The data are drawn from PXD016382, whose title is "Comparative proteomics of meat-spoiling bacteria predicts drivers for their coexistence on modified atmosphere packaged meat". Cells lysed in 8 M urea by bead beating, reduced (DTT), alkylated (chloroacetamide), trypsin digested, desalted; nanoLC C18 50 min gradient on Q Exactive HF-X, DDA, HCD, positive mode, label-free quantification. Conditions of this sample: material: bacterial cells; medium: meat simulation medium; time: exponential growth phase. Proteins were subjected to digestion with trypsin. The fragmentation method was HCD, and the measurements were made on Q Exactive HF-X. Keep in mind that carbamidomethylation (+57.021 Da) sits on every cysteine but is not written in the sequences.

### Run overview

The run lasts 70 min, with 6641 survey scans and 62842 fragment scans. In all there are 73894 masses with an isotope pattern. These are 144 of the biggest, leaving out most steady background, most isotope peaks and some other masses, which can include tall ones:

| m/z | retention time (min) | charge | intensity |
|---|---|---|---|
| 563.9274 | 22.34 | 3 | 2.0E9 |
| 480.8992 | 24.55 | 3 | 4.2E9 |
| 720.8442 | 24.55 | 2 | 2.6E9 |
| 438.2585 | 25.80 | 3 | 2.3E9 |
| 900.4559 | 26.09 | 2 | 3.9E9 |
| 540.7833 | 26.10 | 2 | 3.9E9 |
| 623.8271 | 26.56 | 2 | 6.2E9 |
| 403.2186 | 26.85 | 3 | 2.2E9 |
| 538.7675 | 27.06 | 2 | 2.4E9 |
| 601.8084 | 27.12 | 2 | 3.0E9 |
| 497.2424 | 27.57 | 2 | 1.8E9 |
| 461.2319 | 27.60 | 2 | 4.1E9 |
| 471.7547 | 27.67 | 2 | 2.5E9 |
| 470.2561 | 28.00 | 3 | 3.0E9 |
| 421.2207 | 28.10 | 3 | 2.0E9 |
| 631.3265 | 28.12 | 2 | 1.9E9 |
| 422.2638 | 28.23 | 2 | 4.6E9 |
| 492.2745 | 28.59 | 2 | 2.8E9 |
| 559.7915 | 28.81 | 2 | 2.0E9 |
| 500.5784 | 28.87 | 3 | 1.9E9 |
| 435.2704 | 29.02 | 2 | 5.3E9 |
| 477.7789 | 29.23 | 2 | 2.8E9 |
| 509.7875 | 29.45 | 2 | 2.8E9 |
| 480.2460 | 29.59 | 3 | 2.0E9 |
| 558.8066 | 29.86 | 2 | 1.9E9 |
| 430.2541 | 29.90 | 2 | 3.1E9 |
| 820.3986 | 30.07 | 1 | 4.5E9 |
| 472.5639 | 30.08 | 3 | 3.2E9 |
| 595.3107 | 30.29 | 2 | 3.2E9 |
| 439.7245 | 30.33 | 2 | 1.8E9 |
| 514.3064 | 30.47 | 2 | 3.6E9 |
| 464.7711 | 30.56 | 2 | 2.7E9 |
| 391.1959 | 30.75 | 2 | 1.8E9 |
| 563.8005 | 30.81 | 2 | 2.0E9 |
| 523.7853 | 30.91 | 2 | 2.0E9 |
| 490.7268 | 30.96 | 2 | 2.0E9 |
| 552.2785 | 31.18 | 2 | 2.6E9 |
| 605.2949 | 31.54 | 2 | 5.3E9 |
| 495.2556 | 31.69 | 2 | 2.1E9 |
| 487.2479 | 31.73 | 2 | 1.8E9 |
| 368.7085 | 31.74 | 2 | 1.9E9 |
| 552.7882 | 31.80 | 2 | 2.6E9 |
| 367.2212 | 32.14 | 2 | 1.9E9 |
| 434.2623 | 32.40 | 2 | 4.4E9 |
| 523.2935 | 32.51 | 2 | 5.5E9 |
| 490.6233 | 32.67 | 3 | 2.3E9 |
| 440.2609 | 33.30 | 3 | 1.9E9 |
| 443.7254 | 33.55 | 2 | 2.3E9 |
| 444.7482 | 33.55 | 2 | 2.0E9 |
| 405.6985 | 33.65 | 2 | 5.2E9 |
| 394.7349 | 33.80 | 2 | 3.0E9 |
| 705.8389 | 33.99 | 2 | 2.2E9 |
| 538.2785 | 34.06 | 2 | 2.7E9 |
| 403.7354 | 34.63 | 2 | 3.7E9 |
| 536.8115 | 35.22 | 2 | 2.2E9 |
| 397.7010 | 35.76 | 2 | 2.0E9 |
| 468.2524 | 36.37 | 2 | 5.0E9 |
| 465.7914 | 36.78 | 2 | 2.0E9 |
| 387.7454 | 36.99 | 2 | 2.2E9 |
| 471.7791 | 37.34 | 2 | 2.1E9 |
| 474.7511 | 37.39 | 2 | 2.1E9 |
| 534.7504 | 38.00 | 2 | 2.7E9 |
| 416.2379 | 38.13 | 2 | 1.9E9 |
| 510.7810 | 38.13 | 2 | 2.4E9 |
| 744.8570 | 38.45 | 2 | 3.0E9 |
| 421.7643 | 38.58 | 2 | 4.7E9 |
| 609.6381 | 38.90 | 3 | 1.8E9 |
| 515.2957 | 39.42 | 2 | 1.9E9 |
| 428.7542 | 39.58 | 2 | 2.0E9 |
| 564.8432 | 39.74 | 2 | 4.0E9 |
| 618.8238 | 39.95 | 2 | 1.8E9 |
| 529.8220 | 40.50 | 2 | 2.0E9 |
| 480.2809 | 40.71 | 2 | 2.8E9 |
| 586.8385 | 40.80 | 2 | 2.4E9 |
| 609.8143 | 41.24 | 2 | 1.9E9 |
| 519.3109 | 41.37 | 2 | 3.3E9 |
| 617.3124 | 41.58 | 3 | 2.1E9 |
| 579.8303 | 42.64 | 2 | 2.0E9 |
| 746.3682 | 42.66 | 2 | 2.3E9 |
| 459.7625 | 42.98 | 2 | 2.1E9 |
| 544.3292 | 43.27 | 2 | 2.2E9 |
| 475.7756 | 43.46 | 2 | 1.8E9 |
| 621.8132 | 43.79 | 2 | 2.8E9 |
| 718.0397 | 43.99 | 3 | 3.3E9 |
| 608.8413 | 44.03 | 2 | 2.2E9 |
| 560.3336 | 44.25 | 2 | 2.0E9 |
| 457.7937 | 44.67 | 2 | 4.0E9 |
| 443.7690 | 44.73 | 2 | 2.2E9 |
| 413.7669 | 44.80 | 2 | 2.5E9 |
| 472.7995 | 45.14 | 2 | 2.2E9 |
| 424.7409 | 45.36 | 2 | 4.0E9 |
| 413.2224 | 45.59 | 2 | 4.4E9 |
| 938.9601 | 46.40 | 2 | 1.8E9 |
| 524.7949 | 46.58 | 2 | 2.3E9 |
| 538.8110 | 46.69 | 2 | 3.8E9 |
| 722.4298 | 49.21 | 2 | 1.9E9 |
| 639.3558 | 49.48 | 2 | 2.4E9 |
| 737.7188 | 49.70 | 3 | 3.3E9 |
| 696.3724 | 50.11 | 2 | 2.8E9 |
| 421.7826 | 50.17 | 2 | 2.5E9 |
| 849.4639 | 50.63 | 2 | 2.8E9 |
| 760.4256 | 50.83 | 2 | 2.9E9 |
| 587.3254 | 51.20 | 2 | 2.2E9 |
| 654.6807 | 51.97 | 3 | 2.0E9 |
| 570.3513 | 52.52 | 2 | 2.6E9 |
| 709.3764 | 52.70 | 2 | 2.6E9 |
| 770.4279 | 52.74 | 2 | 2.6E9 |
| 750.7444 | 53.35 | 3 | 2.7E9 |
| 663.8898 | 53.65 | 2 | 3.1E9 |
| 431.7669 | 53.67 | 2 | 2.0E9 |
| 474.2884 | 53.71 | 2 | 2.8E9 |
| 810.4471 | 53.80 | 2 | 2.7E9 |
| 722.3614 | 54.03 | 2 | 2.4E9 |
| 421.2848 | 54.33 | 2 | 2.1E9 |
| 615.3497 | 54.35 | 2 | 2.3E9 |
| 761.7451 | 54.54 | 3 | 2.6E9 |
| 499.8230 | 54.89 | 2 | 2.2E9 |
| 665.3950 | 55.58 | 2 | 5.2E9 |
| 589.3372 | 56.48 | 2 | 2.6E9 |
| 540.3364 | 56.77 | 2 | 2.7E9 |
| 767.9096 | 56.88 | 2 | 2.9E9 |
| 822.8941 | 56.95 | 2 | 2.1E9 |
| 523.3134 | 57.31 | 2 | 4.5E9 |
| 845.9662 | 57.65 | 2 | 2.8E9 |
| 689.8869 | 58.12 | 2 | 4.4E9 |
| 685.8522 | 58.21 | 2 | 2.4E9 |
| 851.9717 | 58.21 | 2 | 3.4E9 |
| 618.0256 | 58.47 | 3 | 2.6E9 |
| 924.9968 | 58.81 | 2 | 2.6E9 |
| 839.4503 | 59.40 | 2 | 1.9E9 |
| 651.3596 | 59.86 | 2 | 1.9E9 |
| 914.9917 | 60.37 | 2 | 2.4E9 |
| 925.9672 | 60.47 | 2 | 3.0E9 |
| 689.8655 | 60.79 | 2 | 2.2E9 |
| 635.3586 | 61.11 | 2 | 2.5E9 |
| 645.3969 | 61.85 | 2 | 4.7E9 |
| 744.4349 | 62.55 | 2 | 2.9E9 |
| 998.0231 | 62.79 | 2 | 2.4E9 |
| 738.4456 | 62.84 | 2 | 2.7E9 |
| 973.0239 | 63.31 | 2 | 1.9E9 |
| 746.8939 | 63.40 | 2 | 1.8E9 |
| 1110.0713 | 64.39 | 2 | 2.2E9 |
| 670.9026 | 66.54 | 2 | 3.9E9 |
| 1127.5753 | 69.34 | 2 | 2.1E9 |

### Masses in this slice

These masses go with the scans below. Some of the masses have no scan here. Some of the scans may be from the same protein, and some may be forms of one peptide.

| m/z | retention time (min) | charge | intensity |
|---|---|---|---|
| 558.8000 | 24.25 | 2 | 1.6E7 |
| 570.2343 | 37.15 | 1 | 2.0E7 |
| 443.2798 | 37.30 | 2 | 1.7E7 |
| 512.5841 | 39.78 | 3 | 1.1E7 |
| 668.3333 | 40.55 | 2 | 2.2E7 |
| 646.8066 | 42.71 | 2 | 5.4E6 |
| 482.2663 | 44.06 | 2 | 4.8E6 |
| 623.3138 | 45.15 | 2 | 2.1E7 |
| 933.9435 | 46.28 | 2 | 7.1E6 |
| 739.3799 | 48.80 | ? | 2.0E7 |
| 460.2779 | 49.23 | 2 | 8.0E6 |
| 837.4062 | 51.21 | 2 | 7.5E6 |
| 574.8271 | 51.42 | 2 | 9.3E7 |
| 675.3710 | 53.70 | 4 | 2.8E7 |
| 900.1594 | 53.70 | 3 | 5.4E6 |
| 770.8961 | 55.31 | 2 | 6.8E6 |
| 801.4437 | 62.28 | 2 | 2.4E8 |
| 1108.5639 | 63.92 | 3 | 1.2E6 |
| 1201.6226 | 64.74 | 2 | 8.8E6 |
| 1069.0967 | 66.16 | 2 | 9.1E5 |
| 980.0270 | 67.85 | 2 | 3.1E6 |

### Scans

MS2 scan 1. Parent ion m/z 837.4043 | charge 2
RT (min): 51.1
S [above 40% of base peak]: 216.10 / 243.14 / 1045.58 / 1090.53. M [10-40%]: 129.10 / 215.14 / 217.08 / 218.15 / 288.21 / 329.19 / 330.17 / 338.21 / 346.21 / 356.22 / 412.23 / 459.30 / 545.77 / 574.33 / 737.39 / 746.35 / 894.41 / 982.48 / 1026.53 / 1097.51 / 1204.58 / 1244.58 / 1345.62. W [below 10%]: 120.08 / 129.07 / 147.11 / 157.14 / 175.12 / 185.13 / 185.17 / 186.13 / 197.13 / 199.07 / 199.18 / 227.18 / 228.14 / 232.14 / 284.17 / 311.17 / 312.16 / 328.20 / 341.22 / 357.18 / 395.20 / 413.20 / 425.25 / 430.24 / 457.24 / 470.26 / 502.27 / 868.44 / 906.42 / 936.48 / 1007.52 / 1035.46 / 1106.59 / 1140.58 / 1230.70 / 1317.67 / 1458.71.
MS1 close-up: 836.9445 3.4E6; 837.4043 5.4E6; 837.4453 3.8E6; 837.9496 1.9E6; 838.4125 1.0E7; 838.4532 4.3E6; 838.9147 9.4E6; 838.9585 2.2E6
Matches:
  TNLTFDNMYDIQAK [99%]
Annotation:
  120.08 imm(F)
  129.10 y_1-H2O
  147.11 y_1
  197.13 int. LT-H2O
  199.07 b_2-NH3
  215.14 int. LT
  216.10 b_2
  218.15 y_2
  228.14 int. NL
  311.17 b_3-H2O
  312.16 b_3-NH3
  328.20 y_3-H2O
  329.19 b_3
  346.21 y_3
  357.18 int. DIQ
  412.23 b_4-H2O
  430.24 b_4
  459.30 y_4
  574.33 y_5
  737.39 y_6
  868.44 y_7
  982.48 y_8
  1097.51 y_9
  1244.58 y_10
  1345.62 y_11
  1458.71 y_12

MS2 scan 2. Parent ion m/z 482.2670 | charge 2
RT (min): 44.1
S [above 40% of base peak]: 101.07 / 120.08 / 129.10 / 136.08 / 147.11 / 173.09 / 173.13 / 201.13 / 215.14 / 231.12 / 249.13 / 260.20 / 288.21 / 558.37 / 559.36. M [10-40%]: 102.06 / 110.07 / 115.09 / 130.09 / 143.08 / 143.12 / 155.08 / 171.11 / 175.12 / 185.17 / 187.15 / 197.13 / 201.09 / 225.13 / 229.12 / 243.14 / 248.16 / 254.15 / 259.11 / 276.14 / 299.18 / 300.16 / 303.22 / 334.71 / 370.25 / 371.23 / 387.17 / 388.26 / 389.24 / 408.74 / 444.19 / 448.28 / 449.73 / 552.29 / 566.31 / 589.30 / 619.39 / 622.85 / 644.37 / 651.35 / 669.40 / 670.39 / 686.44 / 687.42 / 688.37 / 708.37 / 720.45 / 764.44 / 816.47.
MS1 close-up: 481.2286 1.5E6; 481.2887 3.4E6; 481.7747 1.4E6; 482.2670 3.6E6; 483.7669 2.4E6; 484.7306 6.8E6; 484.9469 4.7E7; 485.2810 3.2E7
Matches: no reliable match

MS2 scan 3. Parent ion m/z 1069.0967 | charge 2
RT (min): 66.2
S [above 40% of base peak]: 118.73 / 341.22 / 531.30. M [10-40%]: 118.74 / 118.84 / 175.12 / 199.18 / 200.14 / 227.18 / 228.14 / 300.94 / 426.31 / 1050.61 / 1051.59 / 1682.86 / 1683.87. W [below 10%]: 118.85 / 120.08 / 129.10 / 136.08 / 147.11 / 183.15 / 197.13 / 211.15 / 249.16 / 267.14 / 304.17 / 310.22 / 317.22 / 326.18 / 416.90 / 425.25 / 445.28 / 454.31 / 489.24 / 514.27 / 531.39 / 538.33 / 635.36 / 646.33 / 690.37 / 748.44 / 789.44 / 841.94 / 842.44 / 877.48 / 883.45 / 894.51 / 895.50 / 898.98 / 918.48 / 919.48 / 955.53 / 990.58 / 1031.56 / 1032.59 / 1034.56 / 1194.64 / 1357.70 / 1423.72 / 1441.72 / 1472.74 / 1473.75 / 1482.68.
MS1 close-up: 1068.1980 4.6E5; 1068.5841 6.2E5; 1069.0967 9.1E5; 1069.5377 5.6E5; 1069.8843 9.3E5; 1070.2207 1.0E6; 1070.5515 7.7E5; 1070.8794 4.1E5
Matches:
  LLNIPIDYYIEVNMQGIK via the M+1 peak [99%]
Annotation:
  129.10 y_1-H2O
  136.08 imm(Y)
  147.11 y_1
  199.18 a_2
  227.18 b_2
  317.22 y_3
  326.18 int. PID
  341.22 b_3
  426.31 a_4
  445.28 y_4
  454.31 b_4
  489.24 int. PIDY
  690.37 y_6
  789.44 y_7
  841.94 y_14^2
  842.44 y_14^2 isotope
  918.48 y_8
  1031.56 y_9
  1194.64 y_10
  1357.70 y_11
  1472.74 y_12
  1473.75 y_12 isotope
  1682.86 y_14
  1683.87 y_14 isotope

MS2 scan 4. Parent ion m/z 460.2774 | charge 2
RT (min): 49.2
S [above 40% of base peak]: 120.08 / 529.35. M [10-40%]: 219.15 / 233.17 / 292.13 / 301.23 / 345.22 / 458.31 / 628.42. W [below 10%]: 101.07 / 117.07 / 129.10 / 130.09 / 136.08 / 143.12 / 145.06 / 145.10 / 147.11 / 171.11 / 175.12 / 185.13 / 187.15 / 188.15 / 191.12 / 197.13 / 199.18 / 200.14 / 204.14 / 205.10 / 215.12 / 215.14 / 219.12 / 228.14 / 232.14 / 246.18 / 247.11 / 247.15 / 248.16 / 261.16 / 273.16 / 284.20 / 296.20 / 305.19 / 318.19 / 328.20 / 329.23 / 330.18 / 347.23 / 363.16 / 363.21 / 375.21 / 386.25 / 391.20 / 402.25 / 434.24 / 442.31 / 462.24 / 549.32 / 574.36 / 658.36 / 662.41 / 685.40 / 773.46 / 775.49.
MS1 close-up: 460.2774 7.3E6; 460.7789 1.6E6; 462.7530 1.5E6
Matches:
  SGFVAIIGR [99%]
Annotation:
  117.07 a_2
  120.08 imm(F)
  143.12 int. VA-CO
  145.06 b_2
  171.11 int. VA
  175.12 y_1
  185.13 int. AI
  205.10 int. GF
  215.12 y_2-NH3
  219.15 int. FV-CO
  232.14 y_2
  247.15 int. FV
  292.13 b_3
  318.19 int. FVA
  328.20 y_3-NH3
  375.21 int. GFVA
  391.20 b_4
  434.24 a_5
  458.31 y_4
  462.24 b_5
  529.35 y_5
  628.42 y_6
  775.49 y_7

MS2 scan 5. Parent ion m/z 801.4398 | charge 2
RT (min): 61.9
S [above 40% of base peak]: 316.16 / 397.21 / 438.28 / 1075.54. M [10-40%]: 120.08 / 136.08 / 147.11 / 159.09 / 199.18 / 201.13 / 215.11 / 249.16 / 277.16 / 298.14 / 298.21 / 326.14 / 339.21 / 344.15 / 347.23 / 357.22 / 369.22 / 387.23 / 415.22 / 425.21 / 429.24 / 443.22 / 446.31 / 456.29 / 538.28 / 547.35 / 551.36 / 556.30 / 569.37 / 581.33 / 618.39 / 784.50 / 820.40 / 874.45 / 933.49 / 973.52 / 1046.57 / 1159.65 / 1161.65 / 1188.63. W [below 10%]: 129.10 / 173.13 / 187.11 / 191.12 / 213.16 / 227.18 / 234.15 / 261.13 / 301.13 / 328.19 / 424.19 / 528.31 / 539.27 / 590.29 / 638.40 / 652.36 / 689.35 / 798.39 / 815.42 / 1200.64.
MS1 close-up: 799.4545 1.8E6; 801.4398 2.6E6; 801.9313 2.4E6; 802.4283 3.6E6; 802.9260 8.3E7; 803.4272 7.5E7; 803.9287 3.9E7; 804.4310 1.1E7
Matches:
  EVDVIILMVNAEEK [99%]
Annotation:
  129.10 y_1-H2O
  147.11 y_1
  201.13 a_2
  316.16 a_3
  326.14 b_3-H2O
  328.19 int. DVI
  344.15 b_3
  415.22 a_4
  425.21 b_4-H2O
  443.22 b_4
  528.31 a_5
  556.30 b_5
  590.29 y_5
  689.35 y_6
  820.40 y_7
  933.49 y_8
  1046.57 y_9
  1159.65 y_10

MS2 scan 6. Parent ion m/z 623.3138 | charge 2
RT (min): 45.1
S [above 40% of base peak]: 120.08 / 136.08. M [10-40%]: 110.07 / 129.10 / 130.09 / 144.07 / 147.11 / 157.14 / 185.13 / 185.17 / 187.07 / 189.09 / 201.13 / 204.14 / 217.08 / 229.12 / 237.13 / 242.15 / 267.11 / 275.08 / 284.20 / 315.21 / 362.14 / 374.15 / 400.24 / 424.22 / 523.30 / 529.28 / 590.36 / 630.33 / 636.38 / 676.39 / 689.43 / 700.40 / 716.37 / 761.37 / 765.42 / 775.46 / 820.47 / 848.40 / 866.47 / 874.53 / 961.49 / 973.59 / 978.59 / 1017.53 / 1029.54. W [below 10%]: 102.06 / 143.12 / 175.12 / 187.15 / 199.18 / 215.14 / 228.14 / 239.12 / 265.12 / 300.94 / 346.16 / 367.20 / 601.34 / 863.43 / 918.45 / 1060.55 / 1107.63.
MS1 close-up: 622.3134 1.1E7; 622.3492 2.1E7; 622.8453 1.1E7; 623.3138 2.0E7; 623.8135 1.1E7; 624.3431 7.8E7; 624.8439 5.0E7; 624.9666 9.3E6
Matches:
  DTYTEIVGYGK [99%]
Annotation:
  102.06 imm(E)
  129.10 y_1-H2O
  130.09 y_1-NH3
  136.08 imm(Y)
  147.11 y_1
  189.09 a_2
  204.14 y_2
  217.08 b_2
  362.14 b_3-H2O
  367.20 y_3
  424.22 y_4
  523.30 y_5
  636.38 y_6
  765.42 y_7
  866.47 y_8
  1029.54 y_9

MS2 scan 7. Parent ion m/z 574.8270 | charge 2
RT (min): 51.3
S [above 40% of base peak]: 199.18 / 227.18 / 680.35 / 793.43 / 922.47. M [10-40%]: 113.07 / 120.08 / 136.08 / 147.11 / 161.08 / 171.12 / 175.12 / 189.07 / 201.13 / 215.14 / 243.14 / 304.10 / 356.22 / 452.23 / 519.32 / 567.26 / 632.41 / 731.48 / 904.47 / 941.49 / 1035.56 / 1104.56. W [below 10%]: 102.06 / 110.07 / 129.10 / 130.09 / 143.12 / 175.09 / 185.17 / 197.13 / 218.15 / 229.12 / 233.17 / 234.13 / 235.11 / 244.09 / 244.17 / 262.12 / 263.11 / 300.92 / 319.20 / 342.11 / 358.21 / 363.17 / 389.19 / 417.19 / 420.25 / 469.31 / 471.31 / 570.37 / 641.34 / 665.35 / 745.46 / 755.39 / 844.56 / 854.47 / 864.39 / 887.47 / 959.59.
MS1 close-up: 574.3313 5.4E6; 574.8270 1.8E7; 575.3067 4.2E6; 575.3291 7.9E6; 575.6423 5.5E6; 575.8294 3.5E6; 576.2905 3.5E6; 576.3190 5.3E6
Matches:
  LLEIIDNYR [99%]
Annotation:
  102.06 imm(E)
  136.08 imm(Y)
  175.12 y_1
  199.18 a_2
  201.13 int. ID-CO
  215.14 int. LE-CO
  227.18 b_2
  229.12 int. ID
  243.14 int. LE
  356.22 b_3
  452.23 y_3
  469.31 b_4
  567.26 y_4
  680.35 y_5
  793.43 y_6
  904.47 y_7-H2O
  922.47 y_7
  1035.56 y_8
Likely co-fragmented peptide: GMDIVIVTTAK, 2+, precursor 574.33. Ions: y_1 147.11, b_2 189.07, y_2 218.15, b_3 304.10, y_3 319.20, b_4 417.19, y_4 420.25, y_5 519.32, y_6 632.41, y_7 731.48, y_8 844.56, y_9 959.59

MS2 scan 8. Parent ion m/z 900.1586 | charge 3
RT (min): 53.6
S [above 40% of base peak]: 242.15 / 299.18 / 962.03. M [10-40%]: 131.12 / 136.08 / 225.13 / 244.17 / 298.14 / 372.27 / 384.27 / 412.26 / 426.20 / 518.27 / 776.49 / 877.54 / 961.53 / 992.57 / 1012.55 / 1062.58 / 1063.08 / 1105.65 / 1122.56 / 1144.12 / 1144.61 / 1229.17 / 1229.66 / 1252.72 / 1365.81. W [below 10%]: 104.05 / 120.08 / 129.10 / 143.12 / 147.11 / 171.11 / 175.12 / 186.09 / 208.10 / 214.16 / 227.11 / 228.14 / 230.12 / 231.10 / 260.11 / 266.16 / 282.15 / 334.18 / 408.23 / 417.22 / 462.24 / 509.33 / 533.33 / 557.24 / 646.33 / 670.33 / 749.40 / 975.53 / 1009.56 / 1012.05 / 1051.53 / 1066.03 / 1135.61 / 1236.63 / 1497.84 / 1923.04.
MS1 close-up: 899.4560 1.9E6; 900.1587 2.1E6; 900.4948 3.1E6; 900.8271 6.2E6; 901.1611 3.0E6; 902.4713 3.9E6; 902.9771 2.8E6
Matches:
  IQGIYTTPEAQMIFIDTPGIHKPK [99%]
Annotation:
  104.05 imm(M)
  120.08 imm(F)
  129.10 y_1-H2O
  136.08 imm(Y)
  143.12 int. GI-CO
  147.11 y_1
  171.11 int. GI
  186.09 int. QG
  214.16 a_2
  225.13 b_2-NH3
  227.11 int. PE
  242.15 b_2
  244.17 y_2
  260.11 int. QM
  266.16 int. HK
  282.15 b_3-NH3
  298.14 int. PEA
  299.18 b_3
  334.18 int. GIY
  372.27 y_3
  384.27 a_4
  412.26 b_4
  426.20 int. PEAQ
  462.24 int. QGIY
  509.33 y_4
  533.33 int. PGIHK
  557.24 int. PEAQM
  670.33 int. PEAQMI
  776.49 y_7
  877.54 y_8
  961.53 y_17^2
  962.03 y_17^2 isotope
  975.53 y_9-NH3
  992.57 y_9
  1012.05 y_18^2
  1012.55 y_18^2 isotope
  1062.58 y_19^2
  1063.08 y_19^2 isotope
  1105.65 y_10
  1229.17 y_22^2
  1229.66 y_22^2 isotope
  1252.72 y_11
  1365.81 y_12

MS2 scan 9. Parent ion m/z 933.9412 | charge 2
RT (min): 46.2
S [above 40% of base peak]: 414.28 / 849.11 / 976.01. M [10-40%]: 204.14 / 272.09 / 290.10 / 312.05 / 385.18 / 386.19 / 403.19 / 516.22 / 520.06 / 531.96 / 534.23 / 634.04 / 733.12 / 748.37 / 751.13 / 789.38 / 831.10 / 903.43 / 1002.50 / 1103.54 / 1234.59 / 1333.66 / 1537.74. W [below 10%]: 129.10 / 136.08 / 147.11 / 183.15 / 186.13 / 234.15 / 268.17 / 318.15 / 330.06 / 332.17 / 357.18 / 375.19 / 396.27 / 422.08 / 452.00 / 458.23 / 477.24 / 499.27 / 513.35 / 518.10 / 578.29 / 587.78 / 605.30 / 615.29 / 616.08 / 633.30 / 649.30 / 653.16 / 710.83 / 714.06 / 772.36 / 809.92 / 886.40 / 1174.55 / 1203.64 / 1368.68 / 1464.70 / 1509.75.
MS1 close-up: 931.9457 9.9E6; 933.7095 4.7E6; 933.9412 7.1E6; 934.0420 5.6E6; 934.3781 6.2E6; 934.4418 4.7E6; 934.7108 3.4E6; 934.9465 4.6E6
Matches:
  SDSIMVMTVNPNTNESK [99%]
Annotation:
  129.10 y_1-H2O
  147.11 y_1
  234.15 y_2
  272.09 b_3-H2O
  290.10 b_3
  332.17 int. SIM
  375.19 a_4
  385.18 b_4-H2O
  403.19 b_4
  477.24 y_4
  516.22 b_5-H2O
  534.23 b_5
  578.29 y_5
  605.30 a_6
  615.29 b_6-H2O
  633.30 b_6
  772.36 y_7-NH3
  789.38 y_7
  886.40 y_8-NH3
  903.43 y_8
  1002.50 y_9
  1103.54 y_10
  1234.59 y_11
  1333.66 y_12
  1464.70 y_13

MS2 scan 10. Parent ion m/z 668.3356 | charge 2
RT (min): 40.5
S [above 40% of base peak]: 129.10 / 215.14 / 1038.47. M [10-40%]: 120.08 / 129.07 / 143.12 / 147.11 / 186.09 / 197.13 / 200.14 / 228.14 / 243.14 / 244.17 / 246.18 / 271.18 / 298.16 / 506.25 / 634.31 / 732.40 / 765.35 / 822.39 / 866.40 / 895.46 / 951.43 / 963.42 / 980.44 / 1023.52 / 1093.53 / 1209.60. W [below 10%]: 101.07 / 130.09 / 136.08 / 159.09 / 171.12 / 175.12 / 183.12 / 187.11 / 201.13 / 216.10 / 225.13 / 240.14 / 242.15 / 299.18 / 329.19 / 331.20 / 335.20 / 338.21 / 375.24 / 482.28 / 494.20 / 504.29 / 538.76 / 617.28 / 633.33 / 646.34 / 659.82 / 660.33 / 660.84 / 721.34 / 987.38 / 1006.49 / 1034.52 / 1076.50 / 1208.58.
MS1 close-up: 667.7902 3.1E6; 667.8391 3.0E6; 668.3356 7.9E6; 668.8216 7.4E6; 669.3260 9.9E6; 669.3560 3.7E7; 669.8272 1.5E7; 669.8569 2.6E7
Matches:
  EILNTMQNNMK [99%]
Annotation:
  101.07 imm(Q)
  129.10 y_1-H2O
  130.09 y_1-NH3
  147.11 y_1
  215.14 a_2
  225.13 b_2-H2O
  243.14 b_2
  329.19 int. LNT
  338.21 b_3-H2O
  506.25 y_4
  538.76 y_9-NH3^2
  617.28 y_5-NH3
  634.31 y_5
  659.82 parent-NH3^2
  765.35 y_6
  866.40 y_7
  963.42 y_8-NH3
  980.44 y_8
  1076.50 y_9-NH3
  1093.53 y_9

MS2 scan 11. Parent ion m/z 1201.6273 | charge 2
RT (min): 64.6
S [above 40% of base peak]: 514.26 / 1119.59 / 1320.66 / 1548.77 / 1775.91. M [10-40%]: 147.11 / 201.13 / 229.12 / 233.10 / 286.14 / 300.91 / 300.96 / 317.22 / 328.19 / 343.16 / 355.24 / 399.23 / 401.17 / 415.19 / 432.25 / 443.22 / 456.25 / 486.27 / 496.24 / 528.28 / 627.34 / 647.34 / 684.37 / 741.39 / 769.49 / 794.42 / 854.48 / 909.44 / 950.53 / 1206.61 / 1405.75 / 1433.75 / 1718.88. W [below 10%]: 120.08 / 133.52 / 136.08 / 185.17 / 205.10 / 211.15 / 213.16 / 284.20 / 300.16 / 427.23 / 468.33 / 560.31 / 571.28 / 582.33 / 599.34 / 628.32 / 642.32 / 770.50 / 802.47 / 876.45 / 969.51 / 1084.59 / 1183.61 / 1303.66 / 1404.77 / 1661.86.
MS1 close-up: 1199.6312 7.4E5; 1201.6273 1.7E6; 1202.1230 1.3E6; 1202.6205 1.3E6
Matches:
  DIVDAIGGIDINSPLDFSQDGIK [99%]
Annotation:
  120.08 imm(F)
  147.11 y_1
  185.17 int. IV-CO
  201.13 a_2
  211.15 int. PL
  213.16 int. IV
  229.12 b_2
  286.14 int. VDA
  300.16 int. DAI
  317.22 y_3
  328.19 b_3
  343.16 int. DIN
  399.23 int. IVDA
  432.25 y_4
  443.22 b_4
  456.25 int. IDIN
  496.24 b_5-H2O
  514.26 b_5
  560.31 y_5
  627.34 b_6
  647.34 y_6
  684.37 b_7
  741.39 b_8
  794.42 y_7
  854.48 b_9
  909.44 y_8
  969.51 b_10
  1119.59 y_10
  1206.61 y_11
  1320.66 y_12
  1433.75 y_13
  1548.77 y_14
  1661.86 y_15
  1718.88 y_16
  1775.91 y_17

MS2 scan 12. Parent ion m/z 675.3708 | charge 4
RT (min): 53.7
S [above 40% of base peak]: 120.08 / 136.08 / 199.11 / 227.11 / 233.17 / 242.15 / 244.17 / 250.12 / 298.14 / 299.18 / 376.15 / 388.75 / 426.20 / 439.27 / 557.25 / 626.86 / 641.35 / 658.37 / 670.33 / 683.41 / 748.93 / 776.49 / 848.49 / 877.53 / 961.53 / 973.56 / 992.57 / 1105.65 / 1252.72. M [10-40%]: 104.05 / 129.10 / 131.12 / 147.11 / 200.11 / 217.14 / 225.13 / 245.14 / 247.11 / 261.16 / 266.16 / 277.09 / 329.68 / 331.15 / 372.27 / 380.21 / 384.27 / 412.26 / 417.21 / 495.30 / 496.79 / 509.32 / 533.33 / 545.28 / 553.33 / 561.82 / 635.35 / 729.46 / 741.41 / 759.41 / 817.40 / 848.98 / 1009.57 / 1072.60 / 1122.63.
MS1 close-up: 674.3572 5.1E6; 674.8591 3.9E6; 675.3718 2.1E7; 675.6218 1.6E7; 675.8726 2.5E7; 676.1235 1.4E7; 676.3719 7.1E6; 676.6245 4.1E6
Same neutral mass as scan 8, at another charge and at about the same time. The peaks in common include scan 8's y_3, y_4, y_7, y_8, y_9, y_10, y_11 and y_17^2.
Matches:
  IQGIYTTPEAQMIFIDTPGIHKPK [99%]
Annotation:
  104.05 imm(M)
  120.08 imm(F)
  129.10 y_1-H2O
  136.08 imm(Y)
  147.11 y_1
  199.11 int. TP
  200.11 int. AQ
  217.14 int. MI-CO
  225.13 b_2-NH3
  227.11 int. PE
  233.17 int. IF-CO
  242.15 b_2
  244.17 y_2
  245.14 int. MI
  261.16 int. IF
  266.16 int. HK
  298.14 int. PEA
  299.18 b_3
  331.15 int. AQM
  372.27 y_3
  384.27 a_4
  388.75 y_7^2
  412.26 b_4
  426.20 int. PEAQ
  439.27 y_8^2
  496.79 y_9^2
  509.32 y_4
  533.33 int. PGIHK
  553.33 y_10^2
  557.25 int. PEAQM
  626.86 y_11^2
  641.35 y_17^3
  658.37 b_6-H2O
  670.33 int. PEAQMI
  683.41 y_12^2
  748.93 y_13^2
  759.41 b_7-H2O
  776.49 y_7
  877.53 y_8
  961.53 y_17^2
  992.57 y_9
  1105.65 y_10
  1252.72 y_11

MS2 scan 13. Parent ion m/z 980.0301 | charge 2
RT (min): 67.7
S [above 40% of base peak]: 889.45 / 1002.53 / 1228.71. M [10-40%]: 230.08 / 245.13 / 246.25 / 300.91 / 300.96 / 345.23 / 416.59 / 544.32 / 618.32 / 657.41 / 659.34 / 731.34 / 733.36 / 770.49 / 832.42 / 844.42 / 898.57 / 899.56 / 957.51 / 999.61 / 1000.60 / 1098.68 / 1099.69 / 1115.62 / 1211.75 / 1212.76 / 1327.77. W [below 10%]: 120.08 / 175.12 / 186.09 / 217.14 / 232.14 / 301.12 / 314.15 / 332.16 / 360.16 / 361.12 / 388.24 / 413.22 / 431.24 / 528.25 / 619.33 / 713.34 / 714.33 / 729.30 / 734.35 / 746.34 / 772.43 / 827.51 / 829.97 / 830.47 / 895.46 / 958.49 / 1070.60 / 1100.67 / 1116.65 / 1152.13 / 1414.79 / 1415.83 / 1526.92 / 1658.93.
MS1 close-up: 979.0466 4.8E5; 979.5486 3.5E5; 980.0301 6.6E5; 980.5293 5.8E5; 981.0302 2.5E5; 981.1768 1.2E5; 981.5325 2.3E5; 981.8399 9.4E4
Matches:
  GQDPFSVLLLGVDTGDLGR [99%]
Annotation:
  120.08 imm(F)
  175.12 y_1
  186.09 b_2
  217.14 int. PF-CO
  232.14 y_2
  245.13 int. PF
  301.12 b_3
  314.15 int. PFS-H2O
  332.16 int. PFS
  345.23 y_3
  431.24 int. PFSV
  618.32 y_6
  657.41 int. PFSVLL
  713.34 b_7-H2O
  731.34 b_7
  733.36 y_7
  772.43 y_15-H2O^2
  829.97 y_16^2
  832.42 y_8
  844.42 b_8
  889.45 y_9
  957.51 b_9
  1002.53 y_10
  1070.60 b_10
  1115.62 y_11
  1228.71 y_12
  1327.77 y_13
  1414.79 y_14
  1658.93 y_16

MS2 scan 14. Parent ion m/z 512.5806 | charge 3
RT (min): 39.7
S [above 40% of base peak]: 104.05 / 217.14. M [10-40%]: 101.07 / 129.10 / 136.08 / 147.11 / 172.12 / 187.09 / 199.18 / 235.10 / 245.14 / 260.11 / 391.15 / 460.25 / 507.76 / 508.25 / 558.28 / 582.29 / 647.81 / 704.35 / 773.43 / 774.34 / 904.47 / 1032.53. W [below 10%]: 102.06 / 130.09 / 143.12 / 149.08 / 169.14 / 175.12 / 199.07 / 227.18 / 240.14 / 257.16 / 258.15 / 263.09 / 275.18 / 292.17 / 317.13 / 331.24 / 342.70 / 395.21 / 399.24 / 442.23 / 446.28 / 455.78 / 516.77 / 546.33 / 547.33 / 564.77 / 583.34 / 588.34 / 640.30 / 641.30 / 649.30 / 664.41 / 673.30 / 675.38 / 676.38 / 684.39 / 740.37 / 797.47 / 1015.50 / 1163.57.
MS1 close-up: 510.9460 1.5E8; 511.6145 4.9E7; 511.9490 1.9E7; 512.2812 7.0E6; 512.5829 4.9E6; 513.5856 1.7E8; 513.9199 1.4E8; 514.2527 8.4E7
Matches:
  DKQNYLTDYGYR [90%]
Annotation:
  101.07 imm(Q)
  136.08 imm(Y)
  175.12 y_1
  395.21 y_3
  558.28 y_4
  649.30 b_5
  673.30 y_5

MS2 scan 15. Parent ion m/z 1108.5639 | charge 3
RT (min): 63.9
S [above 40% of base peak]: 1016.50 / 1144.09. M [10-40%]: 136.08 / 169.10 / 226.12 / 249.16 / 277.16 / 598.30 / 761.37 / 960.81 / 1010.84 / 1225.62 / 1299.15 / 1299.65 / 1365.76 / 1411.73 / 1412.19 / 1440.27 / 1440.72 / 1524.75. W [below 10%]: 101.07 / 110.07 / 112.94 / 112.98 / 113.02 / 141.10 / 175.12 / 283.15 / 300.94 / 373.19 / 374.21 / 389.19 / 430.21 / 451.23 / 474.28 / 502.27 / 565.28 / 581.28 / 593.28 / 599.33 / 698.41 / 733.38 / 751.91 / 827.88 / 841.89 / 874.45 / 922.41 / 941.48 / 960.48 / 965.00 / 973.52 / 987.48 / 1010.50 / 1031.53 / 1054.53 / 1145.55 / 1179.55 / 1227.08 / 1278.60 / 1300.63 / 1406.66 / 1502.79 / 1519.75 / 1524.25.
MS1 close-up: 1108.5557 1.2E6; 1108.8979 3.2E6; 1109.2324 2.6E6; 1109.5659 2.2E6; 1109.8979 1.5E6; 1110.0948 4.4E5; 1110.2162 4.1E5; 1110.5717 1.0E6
Matches:
  YLPAGPQFYPEDQVTDHPEYFIVSELIR [90%]
Annotation:
  101.07 imm(Q)
  110.07 imm(H)
  136.08 imm(Y)
  175.12 y_1
  226.12 int. PAG
  249.16 a_2
  277.16 b_2
  283.15 int. GPQ
  374.21 b_3
  430.21 int. GPQF
  451.23 int. PAGPQ
  474.28 a_5
  502.27 b_5
  598.30 int. PAGPQF
  599.33 b_6
  698.41 y_6-H2O
  751.91 y_12^2
  874.45 b_8
  965.00 y_16-NH3^2
  973.52 y_16^2
  1016.50 y_26^3
  1144.09 y_19^2
  1225.62 y_20^2
  1299.15 y_21^2
  1299.65 y_21^2 isotope
  1365.76 y_11
  1411.73 y_23^2
  1502.79 y_12
  1524.25 y_26^2
  1524.75 y_26^2 isotope

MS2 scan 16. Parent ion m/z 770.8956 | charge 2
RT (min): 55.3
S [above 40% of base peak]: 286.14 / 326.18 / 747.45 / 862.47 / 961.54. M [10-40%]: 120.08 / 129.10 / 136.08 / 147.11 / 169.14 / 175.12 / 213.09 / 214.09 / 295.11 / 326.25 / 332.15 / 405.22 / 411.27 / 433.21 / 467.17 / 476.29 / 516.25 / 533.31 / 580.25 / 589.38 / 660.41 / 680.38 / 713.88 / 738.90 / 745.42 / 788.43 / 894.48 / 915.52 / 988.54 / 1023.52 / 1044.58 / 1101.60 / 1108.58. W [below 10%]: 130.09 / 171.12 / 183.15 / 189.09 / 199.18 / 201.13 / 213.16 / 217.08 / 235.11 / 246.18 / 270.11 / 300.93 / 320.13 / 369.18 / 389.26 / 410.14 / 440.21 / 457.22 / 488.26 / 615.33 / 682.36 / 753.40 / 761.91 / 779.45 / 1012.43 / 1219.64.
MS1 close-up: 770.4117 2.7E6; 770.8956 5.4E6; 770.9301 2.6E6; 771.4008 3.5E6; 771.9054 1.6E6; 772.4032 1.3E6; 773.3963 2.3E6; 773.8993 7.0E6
Matches:
  LGDFM(+15.99)VDSALSTLR [99%]
Annotation:
  120.08 imm(F)
  171.12 b_2
  175.12 y_1
  286.14 b_3
  320.13 int. GDF
  389.26 y_3
  410.14 int. DFM(+15.99)
  467.17 int. GDFM(+15.99)
  476.29 y_4
  516.25 b_5-CH4SO
  580.25 b_5
  589.38 y_5
  660.41 y_6
  738.90 parent-CH4SO^2
  747.45 y_7
  862.47 y_8
  961.54 y_9
  1044.58 y_10-CH4SO
  1108.58 y_10

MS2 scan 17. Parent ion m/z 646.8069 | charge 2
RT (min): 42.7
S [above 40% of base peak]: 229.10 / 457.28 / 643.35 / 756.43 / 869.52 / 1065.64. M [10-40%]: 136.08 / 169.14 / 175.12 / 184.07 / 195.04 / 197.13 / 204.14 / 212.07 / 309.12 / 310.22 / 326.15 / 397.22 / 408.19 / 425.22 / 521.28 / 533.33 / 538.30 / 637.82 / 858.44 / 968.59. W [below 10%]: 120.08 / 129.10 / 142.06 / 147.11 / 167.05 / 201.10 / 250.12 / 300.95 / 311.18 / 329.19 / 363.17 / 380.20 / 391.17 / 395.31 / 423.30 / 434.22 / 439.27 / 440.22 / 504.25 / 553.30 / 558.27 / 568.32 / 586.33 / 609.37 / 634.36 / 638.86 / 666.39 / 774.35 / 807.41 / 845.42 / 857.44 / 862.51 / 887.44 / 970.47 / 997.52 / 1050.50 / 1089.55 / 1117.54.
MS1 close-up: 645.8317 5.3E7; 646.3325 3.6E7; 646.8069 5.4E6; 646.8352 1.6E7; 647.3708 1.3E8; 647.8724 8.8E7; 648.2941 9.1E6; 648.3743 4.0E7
Matches:
  QNYLTDYGYR [90%]
Annotation:
  136.08 imm(Y)
  175.12 y_1
  558.27 y_4
  774.35 y_6
  887.44 y_7
  1050.50 y_8
Likely co-fragmented peptide: NNPVLIGEPGVGK, 2+, precursor 647.37. Ions: y_1 147.11, y_2 204.14, b_2 229.10, b_3 326.15, b_4 425.22, y_5 457.28, b_5 538.30, y_6 586.33, y_7 643.35, y_8 756.43, y_9 869.52, y_10 968.59, y_11 1065.64

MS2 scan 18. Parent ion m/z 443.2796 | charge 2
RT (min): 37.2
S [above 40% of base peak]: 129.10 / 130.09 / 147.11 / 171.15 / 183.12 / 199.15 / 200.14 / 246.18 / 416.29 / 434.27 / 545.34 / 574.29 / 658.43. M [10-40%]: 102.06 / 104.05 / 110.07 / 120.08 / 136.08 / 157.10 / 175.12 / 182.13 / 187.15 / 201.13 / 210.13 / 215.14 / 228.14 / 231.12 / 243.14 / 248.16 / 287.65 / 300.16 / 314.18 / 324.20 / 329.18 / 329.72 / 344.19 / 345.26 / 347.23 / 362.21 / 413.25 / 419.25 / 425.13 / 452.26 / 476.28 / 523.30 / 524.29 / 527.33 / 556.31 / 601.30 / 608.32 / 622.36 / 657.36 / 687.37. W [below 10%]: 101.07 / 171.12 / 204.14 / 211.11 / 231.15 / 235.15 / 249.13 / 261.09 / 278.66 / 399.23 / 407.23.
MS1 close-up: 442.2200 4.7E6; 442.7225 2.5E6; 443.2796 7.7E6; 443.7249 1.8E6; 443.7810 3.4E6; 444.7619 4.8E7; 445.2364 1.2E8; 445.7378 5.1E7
Matches:
  QVIEAVVK [99%]
Annotation:
  101.07 a_1
  102.06 imm(E)
  129.10 y_1-H2O
  130.09 y_1-NH3
  147.11 y_1
  171.12 int. AV
  171.15 int. VV-CO
  199.15 int. VV
  200.14 a_2
  210.13 b_2-H2O
  211.11 b_2-NH3
  215.14 int. IE-CO
  228.14 b_2
  243.14 int. IE
  246.18 y_2
  300.16 int. EAV
  314.18 int. IEA
  324.20 b_3-NH3
  329.72 y_6^2
  345.26 y_3
  399.23 int. EAVV
  413.25 int. VIEA
  416.29 y_4
  434.27 parent-H2O^2
  452.26 b_4-H2O
  523.30 b_5-H2O
  527.33 y_5-H2O
  545.34 y_5
  622.36 b_6-H2O
  658.43 y_6

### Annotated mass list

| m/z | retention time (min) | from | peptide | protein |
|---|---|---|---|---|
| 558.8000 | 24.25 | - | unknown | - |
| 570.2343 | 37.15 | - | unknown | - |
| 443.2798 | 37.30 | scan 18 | QVIEAVVK | LCP family protein (A0AAW9K4K3) |
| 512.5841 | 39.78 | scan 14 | DKQNYLTDYGYR | era |
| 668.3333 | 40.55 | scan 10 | EILNTMQNNMK | LCP family protein (A0AAW9K4K3) |
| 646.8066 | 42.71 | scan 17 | QNYLTDYGYR | era |
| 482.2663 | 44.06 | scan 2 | unknown | - |
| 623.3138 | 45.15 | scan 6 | DTYTEIVGYGK | LCP family protein (A0AAW9K4K3) |
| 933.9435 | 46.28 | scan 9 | SDSIMVMTVNPNTNESK | LCP family protein (A0AAW9K4K3) |
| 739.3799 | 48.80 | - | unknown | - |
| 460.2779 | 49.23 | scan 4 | SGFVAIIGR | era |
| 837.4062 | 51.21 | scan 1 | TNLTFDNMYDIQAK | LCP family protein (A0AAW9K4K3) |
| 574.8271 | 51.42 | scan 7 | LLEIIDNYR | era |
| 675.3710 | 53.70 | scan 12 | IQGIYTTPEAQMIFIDTPGIHKPK | era |
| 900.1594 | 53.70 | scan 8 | IQGIYTTPEAQMIFIDTPGIHKPK | era |
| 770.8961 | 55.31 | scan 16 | LGDFM(+15.99)VDSALSTLR | era |
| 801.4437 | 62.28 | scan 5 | EVDVIILMVNAEEK | era |
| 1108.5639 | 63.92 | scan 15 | YLPAGPQFYPEDQVTDHPEYFIVSELIR | era |
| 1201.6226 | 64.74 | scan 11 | DIVDAIGGIDINSPLDFSQDGIK | LCP family protein (A0AAW9K4K3) |
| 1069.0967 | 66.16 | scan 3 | LLNIPIDYYIEVNMQGIK via the M+1 peak | LCP family protein (A0AAW9K4K3) |
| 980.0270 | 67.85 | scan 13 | GQDPFSVLLLGVDTGDLGR | LCP family protein (A0AAW9K4K3) |

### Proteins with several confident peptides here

- Scans 1, 3, 6, 9, 10, 11, 13 and 18: 8 peptides of LCP family protein (RAK27_08150, A0AAW9K4K3). These scans cover residues 60-78, 84-100, 107-117, 140-180, 216-223 and 236-260 of its 307 residues.
- Scans 4, 5, 7, 8, 12, 14, 15, 16 and 17: 8 peptides of GTPase Era (era, A0AAW9JWF4). These scans cover residues 6-14, 45-68, 71-98, 132-140, 169-196 and 284-295 of its 299 residues.